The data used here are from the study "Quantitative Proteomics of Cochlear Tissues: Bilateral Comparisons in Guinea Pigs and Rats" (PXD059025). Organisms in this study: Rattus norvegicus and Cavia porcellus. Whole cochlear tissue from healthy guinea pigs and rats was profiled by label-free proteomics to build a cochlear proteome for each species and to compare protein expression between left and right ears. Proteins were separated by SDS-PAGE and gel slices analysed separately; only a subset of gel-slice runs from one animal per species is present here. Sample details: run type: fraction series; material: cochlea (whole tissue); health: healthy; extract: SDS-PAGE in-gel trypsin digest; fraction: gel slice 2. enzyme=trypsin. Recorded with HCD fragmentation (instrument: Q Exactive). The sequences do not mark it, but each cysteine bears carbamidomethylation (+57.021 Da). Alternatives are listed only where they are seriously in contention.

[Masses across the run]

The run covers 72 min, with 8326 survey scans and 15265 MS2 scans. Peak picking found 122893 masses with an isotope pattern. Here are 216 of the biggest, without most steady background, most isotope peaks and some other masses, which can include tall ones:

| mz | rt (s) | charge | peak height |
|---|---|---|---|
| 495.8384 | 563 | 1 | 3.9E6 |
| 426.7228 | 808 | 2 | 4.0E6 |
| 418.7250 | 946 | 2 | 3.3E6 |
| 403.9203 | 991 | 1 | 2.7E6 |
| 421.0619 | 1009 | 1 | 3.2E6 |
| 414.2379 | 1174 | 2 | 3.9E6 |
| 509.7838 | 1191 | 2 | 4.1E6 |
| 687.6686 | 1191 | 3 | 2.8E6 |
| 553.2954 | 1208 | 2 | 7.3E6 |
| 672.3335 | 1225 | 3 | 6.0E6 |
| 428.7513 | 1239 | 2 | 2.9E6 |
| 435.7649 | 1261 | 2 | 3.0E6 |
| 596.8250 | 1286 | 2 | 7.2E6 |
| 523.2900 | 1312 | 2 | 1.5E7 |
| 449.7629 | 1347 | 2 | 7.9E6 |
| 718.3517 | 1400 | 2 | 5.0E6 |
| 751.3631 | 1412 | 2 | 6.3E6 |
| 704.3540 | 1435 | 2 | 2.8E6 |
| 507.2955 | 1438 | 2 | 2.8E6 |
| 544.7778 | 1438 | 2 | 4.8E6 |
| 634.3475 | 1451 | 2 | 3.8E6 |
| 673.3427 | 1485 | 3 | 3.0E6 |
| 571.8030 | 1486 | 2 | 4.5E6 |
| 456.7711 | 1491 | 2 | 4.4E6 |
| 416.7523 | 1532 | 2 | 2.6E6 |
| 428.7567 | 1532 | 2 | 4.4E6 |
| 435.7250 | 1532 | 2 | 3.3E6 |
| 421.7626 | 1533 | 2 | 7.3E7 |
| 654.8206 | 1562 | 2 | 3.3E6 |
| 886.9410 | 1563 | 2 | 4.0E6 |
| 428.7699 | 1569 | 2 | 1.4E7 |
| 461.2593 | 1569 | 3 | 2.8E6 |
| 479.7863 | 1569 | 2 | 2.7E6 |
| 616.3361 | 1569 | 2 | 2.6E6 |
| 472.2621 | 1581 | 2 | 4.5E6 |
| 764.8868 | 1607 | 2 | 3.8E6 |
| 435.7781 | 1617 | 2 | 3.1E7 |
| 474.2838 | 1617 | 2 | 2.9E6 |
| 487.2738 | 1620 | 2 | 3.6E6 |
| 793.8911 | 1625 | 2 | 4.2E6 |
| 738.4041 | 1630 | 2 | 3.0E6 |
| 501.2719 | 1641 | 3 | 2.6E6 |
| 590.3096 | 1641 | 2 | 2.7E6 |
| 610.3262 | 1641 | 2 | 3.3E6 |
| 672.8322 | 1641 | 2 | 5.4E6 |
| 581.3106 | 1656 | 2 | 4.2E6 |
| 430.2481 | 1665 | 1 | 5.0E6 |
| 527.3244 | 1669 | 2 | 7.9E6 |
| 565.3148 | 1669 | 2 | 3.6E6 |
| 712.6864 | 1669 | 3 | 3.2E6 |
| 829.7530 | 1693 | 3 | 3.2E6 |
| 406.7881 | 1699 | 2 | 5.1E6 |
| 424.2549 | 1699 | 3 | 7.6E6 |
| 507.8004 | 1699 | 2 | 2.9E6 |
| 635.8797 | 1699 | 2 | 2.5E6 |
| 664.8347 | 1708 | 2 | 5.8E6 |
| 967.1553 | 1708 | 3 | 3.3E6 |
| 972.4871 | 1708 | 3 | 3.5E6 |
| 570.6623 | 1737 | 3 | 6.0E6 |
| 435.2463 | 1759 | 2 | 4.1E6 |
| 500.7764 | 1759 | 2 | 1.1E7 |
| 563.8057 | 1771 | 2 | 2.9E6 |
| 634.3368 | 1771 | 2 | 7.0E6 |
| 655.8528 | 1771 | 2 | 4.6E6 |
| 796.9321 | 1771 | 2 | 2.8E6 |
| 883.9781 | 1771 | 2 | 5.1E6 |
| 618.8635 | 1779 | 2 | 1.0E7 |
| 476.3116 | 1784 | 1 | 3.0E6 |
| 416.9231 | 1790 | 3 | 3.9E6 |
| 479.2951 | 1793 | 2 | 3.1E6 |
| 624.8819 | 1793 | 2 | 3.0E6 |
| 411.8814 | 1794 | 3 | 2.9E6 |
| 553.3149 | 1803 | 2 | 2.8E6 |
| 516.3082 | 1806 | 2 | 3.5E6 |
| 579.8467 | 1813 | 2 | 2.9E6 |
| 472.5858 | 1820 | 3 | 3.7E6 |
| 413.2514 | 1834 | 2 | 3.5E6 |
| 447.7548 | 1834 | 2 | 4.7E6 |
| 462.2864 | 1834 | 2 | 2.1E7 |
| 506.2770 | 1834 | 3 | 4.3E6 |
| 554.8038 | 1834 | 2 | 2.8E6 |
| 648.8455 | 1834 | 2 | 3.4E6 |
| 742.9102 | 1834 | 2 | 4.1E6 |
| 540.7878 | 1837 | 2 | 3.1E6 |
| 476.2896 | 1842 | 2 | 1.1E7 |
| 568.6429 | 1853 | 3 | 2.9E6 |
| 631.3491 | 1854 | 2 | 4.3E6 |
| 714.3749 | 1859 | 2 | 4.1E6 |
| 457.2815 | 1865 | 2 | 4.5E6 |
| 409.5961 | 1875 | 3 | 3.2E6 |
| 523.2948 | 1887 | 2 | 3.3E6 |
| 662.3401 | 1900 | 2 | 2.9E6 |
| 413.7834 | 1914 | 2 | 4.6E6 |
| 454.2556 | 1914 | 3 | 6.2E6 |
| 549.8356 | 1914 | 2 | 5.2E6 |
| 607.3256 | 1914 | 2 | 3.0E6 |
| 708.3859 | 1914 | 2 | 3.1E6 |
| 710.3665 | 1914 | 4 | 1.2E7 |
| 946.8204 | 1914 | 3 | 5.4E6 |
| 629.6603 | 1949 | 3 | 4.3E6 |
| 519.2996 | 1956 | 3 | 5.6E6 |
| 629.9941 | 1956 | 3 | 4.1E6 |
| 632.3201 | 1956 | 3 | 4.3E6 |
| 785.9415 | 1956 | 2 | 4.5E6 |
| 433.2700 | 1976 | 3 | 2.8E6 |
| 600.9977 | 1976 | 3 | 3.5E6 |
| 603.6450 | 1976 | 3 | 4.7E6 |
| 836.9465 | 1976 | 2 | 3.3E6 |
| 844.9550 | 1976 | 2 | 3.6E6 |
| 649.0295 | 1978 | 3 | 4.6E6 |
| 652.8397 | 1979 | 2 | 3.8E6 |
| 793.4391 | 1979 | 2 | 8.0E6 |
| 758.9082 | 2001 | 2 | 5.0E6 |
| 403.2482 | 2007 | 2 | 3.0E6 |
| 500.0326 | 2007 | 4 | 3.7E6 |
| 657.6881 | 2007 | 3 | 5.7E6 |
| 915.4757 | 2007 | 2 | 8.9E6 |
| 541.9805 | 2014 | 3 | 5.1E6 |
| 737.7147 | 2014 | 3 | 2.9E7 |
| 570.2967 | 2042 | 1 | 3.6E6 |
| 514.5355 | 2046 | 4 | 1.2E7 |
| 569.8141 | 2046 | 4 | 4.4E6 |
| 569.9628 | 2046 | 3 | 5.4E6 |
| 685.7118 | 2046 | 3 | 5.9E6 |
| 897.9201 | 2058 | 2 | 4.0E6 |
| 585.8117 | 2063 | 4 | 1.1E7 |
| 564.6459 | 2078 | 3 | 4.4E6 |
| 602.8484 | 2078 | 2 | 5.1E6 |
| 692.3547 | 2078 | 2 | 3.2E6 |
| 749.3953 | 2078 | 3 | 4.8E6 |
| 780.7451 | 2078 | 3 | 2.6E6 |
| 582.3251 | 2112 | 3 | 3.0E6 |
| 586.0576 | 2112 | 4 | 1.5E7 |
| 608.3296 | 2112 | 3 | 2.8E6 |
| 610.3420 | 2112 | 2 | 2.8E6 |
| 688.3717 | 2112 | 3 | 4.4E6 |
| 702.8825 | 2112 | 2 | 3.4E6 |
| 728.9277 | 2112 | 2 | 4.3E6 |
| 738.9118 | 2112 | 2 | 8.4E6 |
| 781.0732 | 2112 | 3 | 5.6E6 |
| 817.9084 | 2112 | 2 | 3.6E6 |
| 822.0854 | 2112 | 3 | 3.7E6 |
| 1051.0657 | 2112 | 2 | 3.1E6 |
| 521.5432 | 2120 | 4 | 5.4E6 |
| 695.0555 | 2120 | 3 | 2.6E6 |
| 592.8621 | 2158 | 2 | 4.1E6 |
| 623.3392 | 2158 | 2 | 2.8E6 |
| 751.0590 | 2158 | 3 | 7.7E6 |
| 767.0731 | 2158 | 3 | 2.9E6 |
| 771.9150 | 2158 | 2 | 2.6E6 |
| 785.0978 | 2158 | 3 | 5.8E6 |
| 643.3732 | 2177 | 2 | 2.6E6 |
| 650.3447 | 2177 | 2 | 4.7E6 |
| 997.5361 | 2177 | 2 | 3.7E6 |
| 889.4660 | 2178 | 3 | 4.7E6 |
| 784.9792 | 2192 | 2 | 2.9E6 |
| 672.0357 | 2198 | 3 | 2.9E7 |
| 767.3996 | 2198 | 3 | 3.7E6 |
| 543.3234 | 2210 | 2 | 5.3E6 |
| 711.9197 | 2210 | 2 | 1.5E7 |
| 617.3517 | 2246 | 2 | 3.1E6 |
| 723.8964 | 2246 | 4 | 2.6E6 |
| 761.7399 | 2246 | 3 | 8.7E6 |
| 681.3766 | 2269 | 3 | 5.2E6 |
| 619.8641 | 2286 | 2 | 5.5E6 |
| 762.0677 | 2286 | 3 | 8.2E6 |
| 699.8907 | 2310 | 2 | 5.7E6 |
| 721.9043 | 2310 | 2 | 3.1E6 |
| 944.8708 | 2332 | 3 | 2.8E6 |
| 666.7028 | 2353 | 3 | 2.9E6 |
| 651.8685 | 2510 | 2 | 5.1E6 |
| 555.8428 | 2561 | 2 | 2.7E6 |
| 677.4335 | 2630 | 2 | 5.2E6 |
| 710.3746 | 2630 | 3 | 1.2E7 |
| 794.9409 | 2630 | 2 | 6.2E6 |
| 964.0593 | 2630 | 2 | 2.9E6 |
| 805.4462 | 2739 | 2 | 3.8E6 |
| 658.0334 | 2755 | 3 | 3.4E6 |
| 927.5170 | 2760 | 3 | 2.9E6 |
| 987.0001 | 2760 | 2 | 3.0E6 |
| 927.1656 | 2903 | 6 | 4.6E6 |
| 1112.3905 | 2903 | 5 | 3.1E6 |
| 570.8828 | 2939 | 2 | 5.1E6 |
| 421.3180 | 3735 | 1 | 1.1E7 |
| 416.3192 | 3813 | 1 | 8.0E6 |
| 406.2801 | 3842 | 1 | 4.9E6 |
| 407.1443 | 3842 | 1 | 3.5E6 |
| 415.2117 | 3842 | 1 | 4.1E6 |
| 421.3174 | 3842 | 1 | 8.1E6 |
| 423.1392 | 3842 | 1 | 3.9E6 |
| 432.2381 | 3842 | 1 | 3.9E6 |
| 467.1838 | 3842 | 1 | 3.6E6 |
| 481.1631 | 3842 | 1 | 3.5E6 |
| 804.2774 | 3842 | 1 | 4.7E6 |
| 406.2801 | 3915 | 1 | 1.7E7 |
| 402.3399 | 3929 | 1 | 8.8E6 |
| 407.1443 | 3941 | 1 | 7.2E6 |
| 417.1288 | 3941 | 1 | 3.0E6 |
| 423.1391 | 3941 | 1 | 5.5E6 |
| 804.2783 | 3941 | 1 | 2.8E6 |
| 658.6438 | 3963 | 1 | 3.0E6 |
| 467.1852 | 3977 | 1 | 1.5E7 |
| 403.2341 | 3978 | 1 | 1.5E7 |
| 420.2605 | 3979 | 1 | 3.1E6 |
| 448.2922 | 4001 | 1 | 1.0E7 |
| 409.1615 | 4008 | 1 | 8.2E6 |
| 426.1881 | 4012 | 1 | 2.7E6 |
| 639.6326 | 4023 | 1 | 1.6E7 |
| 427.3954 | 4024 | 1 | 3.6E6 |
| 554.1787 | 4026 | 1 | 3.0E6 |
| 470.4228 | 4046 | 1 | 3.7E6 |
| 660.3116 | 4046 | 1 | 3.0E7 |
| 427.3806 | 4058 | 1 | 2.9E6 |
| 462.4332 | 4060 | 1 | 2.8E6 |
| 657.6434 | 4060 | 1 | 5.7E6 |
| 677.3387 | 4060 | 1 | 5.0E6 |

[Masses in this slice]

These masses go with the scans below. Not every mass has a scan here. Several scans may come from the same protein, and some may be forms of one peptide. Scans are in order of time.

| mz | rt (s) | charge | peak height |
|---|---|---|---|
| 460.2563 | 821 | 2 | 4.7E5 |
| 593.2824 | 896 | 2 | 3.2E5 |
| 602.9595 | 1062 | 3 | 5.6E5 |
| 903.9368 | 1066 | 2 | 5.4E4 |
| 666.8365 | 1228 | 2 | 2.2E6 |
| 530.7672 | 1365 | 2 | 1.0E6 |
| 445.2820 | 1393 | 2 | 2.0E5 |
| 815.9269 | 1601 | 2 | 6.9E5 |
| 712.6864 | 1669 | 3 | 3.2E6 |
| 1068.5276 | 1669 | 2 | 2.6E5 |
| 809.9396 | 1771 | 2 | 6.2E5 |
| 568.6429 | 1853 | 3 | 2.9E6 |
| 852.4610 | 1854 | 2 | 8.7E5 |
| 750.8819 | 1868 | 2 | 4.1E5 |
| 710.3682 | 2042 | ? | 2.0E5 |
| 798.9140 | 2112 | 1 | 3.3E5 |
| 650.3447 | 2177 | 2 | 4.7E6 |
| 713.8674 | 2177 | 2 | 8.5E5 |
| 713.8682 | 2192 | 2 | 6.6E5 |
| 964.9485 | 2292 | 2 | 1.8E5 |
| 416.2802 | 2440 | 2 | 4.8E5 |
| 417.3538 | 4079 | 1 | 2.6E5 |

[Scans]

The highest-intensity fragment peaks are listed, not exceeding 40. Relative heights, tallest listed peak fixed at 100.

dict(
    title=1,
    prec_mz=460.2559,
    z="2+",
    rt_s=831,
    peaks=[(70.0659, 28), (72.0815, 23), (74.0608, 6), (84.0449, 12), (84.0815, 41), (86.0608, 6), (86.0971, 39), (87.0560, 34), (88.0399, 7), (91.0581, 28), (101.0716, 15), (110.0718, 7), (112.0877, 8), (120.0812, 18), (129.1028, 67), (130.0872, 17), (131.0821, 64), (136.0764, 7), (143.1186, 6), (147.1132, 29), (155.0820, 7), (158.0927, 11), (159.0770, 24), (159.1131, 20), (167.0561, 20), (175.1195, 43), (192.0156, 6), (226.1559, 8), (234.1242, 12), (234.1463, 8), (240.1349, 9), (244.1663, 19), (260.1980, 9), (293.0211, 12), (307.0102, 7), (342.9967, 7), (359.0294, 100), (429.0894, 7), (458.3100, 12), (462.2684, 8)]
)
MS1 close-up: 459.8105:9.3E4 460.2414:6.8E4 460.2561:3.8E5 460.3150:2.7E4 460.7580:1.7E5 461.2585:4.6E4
Annotated peaks:
y1: 147.11
y2: 244.17
b2: 159.08
y1-H2O: 129.10
y1-NH3: 130.09
y2-H2O: 226.16
a2: 131.08
immonium P: 70.07
immonium Q-NH3: 84.04
immonium K-NH3: 84.08
immonium N: 87.06
immonium Q: 101.07
immonium F: 120.08
Peptide: SANFQKPK
Est. probability: 0.90

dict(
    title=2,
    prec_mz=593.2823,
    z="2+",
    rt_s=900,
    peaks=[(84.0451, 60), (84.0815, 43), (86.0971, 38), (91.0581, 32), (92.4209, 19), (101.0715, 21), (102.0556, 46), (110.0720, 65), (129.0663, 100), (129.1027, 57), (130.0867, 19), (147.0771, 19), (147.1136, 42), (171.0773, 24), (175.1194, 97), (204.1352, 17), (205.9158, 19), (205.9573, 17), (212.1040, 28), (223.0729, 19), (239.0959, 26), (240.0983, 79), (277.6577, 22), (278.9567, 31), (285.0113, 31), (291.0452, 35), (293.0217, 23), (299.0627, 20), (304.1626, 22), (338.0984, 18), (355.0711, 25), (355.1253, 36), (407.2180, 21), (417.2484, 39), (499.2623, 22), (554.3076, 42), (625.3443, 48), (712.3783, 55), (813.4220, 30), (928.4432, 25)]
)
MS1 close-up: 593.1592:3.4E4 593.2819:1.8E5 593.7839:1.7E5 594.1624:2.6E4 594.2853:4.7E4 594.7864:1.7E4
Annotated peaks:
y1: 175.12
y2: 304.16
y3: 417.25
y4: 554.31
y5: 625.34
y6: 712.38
y7: 813.42
y7++: 407.22
y8: 928.44
b2-H2O: 240.10
b3-H2O: 355.13
a1: 102.06
immonium E-H2O: 84.05
immonium L/I: 86.10
immonium Q: 101.07
immonium H: 110.07
Peptide: EQDTSAHLER
Est. probability: 0.99

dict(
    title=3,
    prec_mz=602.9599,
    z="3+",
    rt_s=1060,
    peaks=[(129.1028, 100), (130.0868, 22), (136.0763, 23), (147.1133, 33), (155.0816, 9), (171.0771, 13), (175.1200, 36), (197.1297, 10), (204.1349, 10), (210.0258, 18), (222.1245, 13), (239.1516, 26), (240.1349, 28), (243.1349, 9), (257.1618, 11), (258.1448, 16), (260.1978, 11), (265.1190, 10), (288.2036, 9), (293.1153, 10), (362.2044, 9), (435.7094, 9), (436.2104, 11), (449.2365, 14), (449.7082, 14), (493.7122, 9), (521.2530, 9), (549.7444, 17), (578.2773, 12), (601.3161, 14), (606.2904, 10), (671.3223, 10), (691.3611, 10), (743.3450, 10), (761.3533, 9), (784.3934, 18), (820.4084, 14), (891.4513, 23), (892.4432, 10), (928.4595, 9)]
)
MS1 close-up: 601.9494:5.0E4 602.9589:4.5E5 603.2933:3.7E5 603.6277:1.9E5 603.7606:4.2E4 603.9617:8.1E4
Annotated peaks:
y1: 147.11
y3: 362.20
y4: 449.24
y5: 578.28
y6: 691.36
y7: 820.41
y8: 891.45
b2: 257.16
y1-H2O: 129.10
y1-NH3: 130.09
y2-NH3: 258.14
b2-H2O: 239.15
b2-NH3: 240.13
b6-H2O: 761.35
b7-H2O++: 449.71
b9-H2O++: 549.74
b10-H2O++: 606.29
int(EL): 243.13
int(YE-CO): 265.12
int(YE): 293.12
immonium Y: 136.08
Peptide: QKYEETHAELESSQK
Est. probability: 0.99

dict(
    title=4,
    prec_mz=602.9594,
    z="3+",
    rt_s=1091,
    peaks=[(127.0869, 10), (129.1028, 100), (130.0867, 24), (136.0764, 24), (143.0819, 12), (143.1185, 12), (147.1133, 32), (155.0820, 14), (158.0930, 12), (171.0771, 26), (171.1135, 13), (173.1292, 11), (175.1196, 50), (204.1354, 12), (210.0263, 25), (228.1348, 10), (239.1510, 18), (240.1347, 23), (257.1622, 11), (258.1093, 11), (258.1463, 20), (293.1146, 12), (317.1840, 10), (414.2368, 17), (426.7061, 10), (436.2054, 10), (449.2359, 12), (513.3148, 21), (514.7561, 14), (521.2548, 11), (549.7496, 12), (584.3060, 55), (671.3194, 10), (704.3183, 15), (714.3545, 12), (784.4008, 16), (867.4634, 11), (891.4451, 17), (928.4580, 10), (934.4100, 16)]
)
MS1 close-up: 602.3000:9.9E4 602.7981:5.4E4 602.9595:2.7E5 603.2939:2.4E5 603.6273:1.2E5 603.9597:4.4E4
The same precursor as scan 3. Shared peaks include scan 3's b2, y1, y4 and y8.
Annotated peaks:
y1: 147.11
y4: 449.24
y8: 891.45
y9++: 514.76
b2: 257.16
y1-H2O: 129.10
y1-NH3: 130.09
y2-NH3: 258.15
b2-H2O: 239.15
b2-NH3: 240.13
b9-H2O++: 549.75
immonium Y: 136.08
Peptide: QKYEETHAELESSQK
Est. probability: 0.90

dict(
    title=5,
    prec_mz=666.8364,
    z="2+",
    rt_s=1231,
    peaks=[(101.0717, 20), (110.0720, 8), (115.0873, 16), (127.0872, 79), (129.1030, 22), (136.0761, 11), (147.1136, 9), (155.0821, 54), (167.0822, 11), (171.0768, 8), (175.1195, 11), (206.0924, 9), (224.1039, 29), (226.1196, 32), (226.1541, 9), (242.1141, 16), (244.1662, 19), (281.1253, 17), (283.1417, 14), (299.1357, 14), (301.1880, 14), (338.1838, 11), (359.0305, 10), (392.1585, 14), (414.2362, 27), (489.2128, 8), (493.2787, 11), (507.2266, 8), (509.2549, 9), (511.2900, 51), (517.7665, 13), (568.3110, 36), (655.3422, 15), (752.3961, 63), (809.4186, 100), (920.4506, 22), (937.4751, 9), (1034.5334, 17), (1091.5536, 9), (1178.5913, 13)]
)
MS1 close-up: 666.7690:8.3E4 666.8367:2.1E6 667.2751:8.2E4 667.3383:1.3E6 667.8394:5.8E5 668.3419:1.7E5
Annotated peaks:
y1: 175.12
y8: 809.42
y10: 937.48
y11: 1034.53
y11++: 517.77
y12: 1091.55
b3: 242.11
b4: 299.14
y10-NH3: 920.45
y11-NH3++: 509.25
b2-H2O: 167.08
b3-H2O: 224.10
b4-H2O: 281.13
int(PGA): 226.12
int(GPGA): 283.14
Peptide: SPGGPGASASSSKSR
Est. probability: 0.90

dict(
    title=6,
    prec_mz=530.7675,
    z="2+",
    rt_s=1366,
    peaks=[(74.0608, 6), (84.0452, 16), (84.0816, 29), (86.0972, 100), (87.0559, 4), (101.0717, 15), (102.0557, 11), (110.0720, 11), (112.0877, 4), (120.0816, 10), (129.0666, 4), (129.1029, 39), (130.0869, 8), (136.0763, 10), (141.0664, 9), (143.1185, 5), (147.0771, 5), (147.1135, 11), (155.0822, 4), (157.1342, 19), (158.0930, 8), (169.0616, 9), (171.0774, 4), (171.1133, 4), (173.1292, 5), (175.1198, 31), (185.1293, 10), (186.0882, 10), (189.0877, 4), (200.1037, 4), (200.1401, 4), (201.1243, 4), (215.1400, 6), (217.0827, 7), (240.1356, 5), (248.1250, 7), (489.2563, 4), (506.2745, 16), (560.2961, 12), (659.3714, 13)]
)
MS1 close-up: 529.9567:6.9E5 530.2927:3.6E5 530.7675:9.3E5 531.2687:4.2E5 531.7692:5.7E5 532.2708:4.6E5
Annotated peaks:
y1: 175.12
y3: 489.26
y4: 560.30
y5: 659.37
b2: 186.09
b2-NH3: 169.06
a2: 158.09
immonium E-H2O: 84.05
immonium N: 87.06
immonium Q: 101.07
immonium E: 102.06
immonium R-NH3: 112.09
Peptide: ANSEVAQWR
Est. probability: 0.99

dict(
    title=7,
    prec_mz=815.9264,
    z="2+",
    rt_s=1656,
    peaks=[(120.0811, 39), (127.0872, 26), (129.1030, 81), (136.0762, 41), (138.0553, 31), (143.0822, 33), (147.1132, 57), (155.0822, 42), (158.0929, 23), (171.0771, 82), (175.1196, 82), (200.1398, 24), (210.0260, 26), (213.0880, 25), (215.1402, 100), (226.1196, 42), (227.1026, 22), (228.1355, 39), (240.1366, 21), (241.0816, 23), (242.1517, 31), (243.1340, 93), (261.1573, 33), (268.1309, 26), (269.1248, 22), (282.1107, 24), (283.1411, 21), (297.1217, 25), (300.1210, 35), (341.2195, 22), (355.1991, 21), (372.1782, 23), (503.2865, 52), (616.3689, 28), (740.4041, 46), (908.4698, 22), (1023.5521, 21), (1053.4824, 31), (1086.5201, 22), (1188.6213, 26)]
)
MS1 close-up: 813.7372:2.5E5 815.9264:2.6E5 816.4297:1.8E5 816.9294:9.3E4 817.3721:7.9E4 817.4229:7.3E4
Annotated peaks:
y1: 147.11
y2: 261.16
y4: 503.29
y5: 616.37
y12: 1188.62
b2: 243.13
b3: 372.18
y1-H2O: 129.10
a2: 215.14
Peptide: LEEAGGATSAQIELNK
Est. probability: 0.90

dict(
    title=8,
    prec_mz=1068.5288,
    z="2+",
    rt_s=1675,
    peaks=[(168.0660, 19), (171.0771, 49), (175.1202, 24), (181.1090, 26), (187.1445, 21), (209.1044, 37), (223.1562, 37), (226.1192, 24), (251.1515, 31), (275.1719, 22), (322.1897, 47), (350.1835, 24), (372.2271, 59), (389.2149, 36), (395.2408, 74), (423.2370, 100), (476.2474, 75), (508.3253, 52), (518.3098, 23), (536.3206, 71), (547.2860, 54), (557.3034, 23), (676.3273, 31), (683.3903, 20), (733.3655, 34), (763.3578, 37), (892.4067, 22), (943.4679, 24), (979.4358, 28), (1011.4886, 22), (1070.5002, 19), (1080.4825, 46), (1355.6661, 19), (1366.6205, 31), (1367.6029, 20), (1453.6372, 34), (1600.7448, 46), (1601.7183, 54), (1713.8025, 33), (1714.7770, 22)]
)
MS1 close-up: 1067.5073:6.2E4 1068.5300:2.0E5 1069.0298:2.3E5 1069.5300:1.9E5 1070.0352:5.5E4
Annotated peaks:
y3: 275.17
y5: 389.21
y6: 476.25
y7: 547.29
y8: 676.33
y9: 763.36
y10: 892.41
y11: 979.44
y12: 1080.48
y15: 1366.62
y16: 1453.64
y18: 1713.80
b4: 423.24
b5: 536.32
b6: 683.39
b5-H2O: 518.31
b13-H2O: 1355.67
a2: 187.14
a4: 395.24
a5: 508.33
int(AH-CO): 181.11
int(AH): 209.10
int(HL-CO): 223.16
int(HL): 251.15
int(LAH): 322.19
Peptide: TLAHLFSGTQTSESEASGGGAK
Est. probability: 0.99

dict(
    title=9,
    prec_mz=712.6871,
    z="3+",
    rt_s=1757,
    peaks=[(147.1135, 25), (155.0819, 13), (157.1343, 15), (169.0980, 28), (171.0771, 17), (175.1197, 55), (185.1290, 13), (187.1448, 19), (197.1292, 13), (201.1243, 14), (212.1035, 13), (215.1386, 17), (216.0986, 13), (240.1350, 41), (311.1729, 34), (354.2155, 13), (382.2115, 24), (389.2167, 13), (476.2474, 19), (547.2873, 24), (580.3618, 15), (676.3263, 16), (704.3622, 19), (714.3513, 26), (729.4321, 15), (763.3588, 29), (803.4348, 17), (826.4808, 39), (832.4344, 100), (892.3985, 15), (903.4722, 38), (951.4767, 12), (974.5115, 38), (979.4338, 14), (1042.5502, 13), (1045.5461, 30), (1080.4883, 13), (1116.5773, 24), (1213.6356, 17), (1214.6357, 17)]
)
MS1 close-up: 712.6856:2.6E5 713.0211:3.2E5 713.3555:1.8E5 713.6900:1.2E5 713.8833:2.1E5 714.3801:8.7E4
Same neutral mass as scan 8, at another charge. The peaks in common include scan 8's y5, y6, y7, y8, y9, y10, y11 and y12.
Annotated peaks:
y1: 147.11
y5: 389.22
y6: 476.25
y7: 547.29
y8: 676.33
y9: 763.36
y10: 892.40
y11: 979.43
y12: 1080.49
b2: 215.14
y2-NH3: 201.12
b2-H2O: 197.13
a2: 187.14
int(ASG): 216.10
Peptide: TLAHLFSGTQTSESEASGGGAK
Est. probability: 0.90

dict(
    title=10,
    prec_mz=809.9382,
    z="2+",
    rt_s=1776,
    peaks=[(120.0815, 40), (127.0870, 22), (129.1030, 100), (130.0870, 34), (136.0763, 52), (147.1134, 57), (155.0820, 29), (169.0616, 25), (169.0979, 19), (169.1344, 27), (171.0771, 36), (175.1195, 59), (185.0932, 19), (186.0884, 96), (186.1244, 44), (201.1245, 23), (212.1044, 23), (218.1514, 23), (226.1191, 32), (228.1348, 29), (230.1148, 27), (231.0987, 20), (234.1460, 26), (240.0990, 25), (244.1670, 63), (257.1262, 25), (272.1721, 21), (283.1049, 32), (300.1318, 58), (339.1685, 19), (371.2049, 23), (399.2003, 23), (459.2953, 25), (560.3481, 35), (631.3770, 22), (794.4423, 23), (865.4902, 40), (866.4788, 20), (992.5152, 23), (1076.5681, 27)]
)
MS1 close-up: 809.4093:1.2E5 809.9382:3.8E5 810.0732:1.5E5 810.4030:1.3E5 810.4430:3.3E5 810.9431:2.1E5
Annotated peaks:
y1: 147.11
y2: 218.15
y5: 459.30
y6: 560.35
y7: 631.38
y8: 794.44
y9: 865.49
b2: 186.09
b3: 300.13
b4: 399.20
y1-H2O: 129.10
y1-NH3: 130.09
y2-NH3: 201.12
b2-NH3: 169.06
b3-NH3: 283.10
a4: 371.20
int(ATG-H2O): 212.10
int(VQ): 228.13
int(ATG): 230.11
int(QQ): 257.13
immonium Y: 136.08
Peptide: GQNVQQVAYATGALAK
Est. probability: 0.99

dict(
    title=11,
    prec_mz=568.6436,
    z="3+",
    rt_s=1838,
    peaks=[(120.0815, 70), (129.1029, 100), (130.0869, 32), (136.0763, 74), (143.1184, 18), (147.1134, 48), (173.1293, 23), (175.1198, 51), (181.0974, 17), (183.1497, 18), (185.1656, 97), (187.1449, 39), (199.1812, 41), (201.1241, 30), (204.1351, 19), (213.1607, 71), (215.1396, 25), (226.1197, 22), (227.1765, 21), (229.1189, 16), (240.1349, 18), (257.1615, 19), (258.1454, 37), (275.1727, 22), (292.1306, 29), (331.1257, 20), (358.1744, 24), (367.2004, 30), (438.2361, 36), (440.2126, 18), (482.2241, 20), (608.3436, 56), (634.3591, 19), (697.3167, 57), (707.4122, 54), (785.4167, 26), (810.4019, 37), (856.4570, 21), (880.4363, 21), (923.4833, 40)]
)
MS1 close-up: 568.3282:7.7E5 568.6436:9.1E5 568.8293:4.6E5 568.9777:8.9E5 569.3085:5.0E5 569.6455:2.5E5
Annotated peaks:
y1: 147.11
y2: 275.17
y3: 438.24
y5: 608.34
y6: 707.41
b3: 358.17
y1-H2O: 129.10
y1-NH3: 130.09
y2-H2O: 257.16
y2-NH3: 258.15
b2-NH3: 226.12
int(NDT): 331.13
int(DPLN): 440.21
immonium Y: 136.08
Peptide: NKDPLNDTVVGLYQK
Est. probability: 0.90
Likely co-fragmented peptide: VLLLSQDYGK/2 at m/z 568.33, with y2 204.14, b2 213.16, y3 367.20, y4 482.22, y6 697.32, y7 810.40, y8 923.48

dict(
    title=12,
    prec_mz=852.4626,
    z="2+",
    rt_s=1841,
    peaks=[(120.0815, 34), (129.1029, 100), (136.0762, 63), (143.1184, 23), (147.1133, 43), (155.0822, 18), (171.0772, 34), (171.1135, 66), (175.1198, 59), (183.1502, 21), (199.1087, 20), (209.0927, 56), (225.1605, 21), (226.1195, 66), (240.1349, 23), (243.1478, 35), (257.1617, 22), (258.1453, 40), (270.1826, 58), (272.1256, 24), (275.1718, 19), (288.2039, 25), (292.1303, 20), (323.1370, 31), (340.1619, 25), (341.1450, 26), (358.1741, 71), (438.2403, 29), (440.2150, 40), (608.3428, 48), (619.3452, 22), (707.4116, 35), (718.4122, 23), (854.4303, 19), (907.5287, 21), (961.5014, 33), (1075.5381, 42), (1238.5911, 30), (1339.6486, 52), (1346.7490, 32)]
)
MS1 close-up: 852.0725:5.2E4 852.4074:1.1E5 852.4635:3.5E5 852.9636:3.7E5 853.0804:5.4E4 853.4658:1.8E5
Same neutral mass as scan 11, in a different charge state and at about the same time. Shared peaks include that scan's b3, y1, y2, y3, y5 and y6.
Annotated peaks:
y1: 147.11
y2: 275.17
y3: 438.24
y5: 608.34
y6: 707.41
y8: 907.53
y12: 1346.75
b2: 243.15
b3: 358.17
y1-H2O: 129.10
y2-H2O: 257.16
y2-NH3: 258.15
b2-NH3: 226.12
b3-H2O: 340.16
b3-NH3: 341.15
int(VGL): 270.18
int(DPLN): 440.22
immonium Y: 136.08
Peptide: NKDPLNDTVVGLYQK
Est. probability: 0.99

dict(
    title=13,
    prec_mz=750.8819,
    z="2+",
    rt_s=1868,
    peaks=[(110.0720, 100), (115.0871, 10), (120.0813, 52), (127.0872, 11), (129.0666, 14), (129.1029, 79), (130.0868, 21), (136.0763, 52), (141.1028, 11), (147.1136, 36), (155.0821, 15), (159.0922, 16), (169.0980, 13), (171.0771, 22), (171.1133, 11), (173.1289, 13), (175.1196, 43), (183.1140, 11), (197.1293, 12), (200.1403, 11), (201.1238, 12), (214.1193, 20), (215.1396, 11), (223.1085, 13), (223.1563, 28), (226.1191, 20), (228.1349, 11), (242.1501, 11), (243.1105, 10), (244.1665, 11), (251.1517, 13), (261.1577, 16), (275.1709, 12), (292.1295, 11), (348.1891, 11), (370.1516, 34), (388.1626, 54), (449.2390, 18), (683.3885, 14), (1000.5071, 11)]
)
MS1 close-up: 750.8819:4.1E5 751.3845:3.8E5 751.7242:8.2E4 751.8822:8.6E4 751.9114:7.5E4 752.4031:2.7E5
Annotated peaks:
y1: 147.11
y2: 261.16
y3: 348.19
y4: 449.24
y8: 1000.51
b3: 388.16
y1-H2O: 129.10
y1-NH3: 130.09
b3-H2O: 370.15
a2: 223.11
int(IT-H2O): 197.13
int(IT): 215.14
int(HI-CO): 223.16
int(QI): 242.15
int(HI): 251.15
int(YQ): 292.13
immonium H: 110.07
immonium F: 120.08
immonium Y: 136.08
Peptide: SYHIFYQITSNK
Est. probability: 0.99

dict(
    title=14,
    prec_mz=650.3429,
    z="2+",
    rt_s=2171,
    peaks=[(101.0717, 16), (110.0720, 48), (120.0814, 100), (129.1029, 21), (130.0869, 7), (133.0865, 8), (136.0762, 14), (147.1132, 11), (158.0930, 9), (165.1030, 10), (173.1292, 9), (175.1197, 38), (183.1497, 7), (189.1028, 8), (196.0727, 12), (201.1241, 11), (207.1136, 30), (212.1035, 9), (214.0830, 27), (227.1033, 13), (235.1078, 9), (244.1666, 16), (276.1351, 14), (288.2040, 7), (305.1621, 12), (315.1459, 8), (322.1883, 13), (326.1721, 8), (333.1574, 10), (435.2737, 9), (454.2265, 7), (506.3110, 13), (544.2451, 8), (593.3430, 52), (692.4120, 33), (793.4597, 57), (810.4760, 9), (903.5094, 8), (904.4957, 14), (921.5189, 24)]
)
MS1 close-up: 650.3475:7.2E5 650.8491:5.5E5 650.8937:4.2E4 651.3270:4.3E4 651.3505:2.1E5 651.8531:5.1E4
Annotated peaks:
y1: 175.12
y2: 322.19
y3: 435.27
y4: 506.31
y5: 593.34
y6: 692.41
y7: 793.46
y8: 921.52
y1-NH3: 158.09
y2-NH3: 305.16
y8-H2O: 903.51
y8-NH3: 904.50
b3-H2O: 214.08
int(TV-CO): 173.13
int(TV): 201.12
int(SF-CO): 207.11
int(SF): 235.11
int(FQ): 276.14
immonium Q: 101.07
immonium F: 120.08
Peptide: GSSFQTVSALFR
Est. probability: 0.99

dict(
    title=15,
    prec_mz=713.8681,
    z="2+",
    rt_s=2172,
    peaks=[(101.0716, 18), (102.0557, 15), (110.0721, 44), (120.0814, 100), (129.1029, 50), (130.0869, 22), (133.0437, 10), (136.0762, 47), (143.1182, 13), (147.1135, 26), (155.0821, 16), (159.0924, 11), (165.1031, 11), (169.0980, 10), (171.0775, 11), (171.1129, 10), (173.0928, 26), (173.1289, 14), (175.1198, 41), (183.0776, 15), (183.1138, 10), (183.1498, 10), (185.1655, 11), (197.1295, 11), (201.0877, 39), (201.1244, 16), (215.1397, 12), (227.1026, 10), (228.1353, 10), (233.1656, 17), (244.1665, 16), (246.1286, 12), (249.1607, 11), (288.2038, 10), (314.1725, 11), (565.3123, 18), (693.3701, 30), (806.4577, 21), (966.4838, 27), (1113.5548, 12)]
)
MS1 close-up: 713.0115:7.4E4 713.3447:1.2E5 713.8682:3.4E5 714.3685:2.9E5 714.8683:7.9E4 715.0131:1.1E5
Annotated peaks:
y1: 175.12
y2: 288.20
y4: 565.31
y5: 693.37
y6: 806.46
y7: 966.48
y8: 1113.55
b2: 201.09
b3: 314.17
b2-H2O: 183.08
a1: 102.06
a2: 173.09
int(NI): 228.14
immonium Q: 101.07
immonium F: 120.08
immonium C(cam): 133.04
immonium Y: 136.08
Peptide: EALFCIQYNIR
Est. probability: 0.99

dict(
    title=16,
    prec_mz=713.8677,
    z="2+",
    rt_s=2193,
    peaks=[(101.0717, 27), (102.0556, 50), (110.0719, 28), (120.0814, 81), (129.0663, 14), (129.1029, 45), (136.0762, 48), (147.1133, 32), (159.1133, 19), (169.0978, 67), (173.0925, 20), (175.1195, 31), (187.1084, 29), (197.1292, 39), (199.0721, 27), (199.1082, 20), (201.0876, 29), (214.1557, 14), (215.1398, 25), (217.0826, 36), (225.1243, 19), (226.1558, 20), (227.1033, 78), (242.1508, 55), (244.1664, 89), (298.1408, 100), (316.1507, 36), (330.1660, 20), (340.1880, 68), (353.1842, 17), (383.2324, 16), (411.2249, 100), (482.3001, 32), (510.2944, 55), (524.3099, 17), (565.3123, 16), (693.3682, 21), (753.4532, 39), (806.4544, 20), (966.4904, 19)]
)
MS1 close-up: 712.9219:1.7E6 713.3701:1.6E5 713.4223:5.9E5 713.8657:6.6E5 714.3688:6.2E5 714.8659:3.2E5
Same precursor as scan 15 and at about the same time. Shared peaks include that scan's b2, y1, y4, y5, y6 and y7.
Annotated peaks:
y1: 175.12
y4: 565.31
y5: 693.37
y6: 806.45
y7: 966.49
b2: 201.09
a1: 102.06
a2: 173.09
immonium Q: 101.07
immonium F: 120.08
immonium Y: 136.08
Peptide: EALFCIQYNIR
Est. probability: 0.99

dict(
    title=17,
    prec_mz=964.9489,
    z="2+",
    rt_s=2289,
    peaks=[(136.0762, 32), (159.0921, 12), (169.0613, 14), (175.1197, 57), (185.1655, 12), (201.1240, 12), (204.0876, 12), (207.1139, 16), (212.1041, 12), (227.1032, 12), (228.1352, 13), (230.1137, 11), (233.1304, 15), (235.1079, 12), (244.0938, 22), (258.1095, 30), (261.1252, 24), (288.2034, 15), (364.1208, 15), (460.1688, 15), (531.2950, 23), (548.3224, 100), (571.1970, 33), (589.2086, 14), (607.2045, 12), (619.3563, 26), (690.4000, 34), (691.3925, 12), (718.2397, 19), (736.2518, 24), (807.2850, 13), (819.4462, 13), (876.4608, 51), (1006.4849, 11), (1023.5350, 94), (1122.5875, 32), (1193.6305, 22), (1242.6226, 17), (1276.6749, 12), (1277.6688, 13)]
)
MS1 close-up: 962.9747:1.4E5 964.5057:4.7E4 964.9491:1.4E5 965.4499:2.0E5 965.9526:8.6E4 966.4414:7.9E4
Annotated peaks:
y1: 175.12
y2: 288.20
y4: 548.32
y5: 619.36
y6: 690.40
y7: 819.45
y8: 876.46
y9: 1023.54
y10: 1122.59
y11: 1193.63
b3: 258.11
b5: 460.17
b6: 589.21
b7: 736.25
b8: 807.29
y4-NH3: 531.30
y9-NH3: 1006.48
y12-CH4SO: 1276.67
b2-H2O: 169.06
b6-H2O: 571.20
b7-H2O: 718.24
a3: 230.11
int(PY-CO): 233.13
int(GAD): 244.09
int(PY): 261.13
int(SEM(ox)): 364.12
immonium Y: 136.08
y12-CH4SO iso1: 1277.67
Peptide: (ac)-SGADSEM(ox)AVFGEAAPYLR
Est. probability: 0.99

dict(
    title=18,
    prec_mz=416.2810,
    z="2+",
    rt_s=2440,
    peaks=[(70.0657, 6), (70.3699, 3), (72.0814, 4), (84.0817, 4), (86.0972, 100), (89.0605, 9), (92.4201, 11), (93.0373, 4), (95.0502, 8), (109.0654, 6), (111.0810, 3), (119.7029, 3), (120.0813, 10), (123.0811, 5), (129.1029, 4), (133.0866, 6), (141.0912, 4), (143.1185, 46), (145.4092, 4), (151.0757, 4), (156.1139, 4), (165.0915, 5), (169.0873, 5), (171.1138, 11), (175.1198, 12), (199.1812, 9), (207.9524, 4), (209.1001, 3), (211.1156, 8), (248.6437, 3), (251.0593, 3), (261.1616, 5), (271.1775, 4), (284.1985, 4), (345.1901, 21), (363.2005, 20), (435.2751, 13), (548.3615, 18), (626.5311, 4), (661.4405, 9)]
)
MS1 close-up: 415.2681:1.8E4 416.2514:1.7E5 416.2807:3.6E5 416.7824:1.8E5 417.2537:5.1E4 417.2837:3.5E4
Annotated peaks: none made
Peptide: unknown

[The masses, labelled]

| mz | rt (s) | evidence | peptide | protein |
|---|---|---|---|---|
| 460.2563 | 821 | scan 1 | SANFQKPK | Myh2 |
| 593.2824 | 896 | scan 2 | EQDTSAHLER | Myh2 (or a close relative) |
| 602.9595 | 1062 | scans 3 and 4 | QKYEETHAELESSQK | Myh2 |
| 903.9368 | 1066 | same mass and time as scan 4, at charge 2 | QKYEETHAELESSQK | Myh2 |
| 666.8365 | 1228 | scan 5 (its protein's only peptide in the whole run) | SPGGPGASASSSKSR | RCG57747 (A6JI32) (rests on one peptide) |
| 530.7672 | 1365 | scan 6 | ANSEVAQWR | Myh2 (or a close relative) |
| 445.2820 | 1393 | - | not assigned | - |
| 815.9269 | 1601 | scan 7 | LEEAGGATSAQIELNK | Myh2 |
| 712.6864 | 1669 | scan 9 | TLAHLFSGTQTSESEASGGGAK | Myh2 |
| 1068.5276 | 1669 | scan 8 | TLAHLFSGTQTSESEASGGGAK | Myh2 |
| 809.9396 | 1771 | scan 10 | GQNVQQVAYATGALAK | a variant or close relative of Myh2 |
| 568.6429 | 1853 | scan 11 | NKDPLNDTVVGLYQK | Myh2 |
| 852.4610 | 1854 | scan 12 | NKDPLNDTVVGLYQK | Myh2 |
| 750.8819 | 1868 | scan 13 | SYHIFYQITSNK | Myh2 |
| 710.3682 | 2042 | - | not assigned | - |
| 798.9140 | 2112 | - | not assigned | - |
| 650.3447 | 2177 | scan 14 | GSSFQTVSALFR | Myh2 (or a close relative) |
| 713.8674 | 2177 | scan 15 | EALFCIQYNIR | Myh2 |
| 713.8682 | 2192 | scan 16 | EALFCIQYNIR | Myh2 |
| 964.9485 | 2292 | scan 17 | (ac)-SGADSEM(ox)AVFGEAAPYLR | Myh2 |
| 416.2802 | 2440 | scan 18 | not assigned | - |
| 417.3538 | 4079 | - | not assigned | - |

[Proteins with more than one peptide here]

- Scans 1, 2, 3, 4, 6, 7, 8, 9, 10, 11, 12, 13, 14, 15, 16 and 17: 12 peptides of Myosin-2 (Myh2, H0V2N7, Cavia porcellus) or of its close relatives.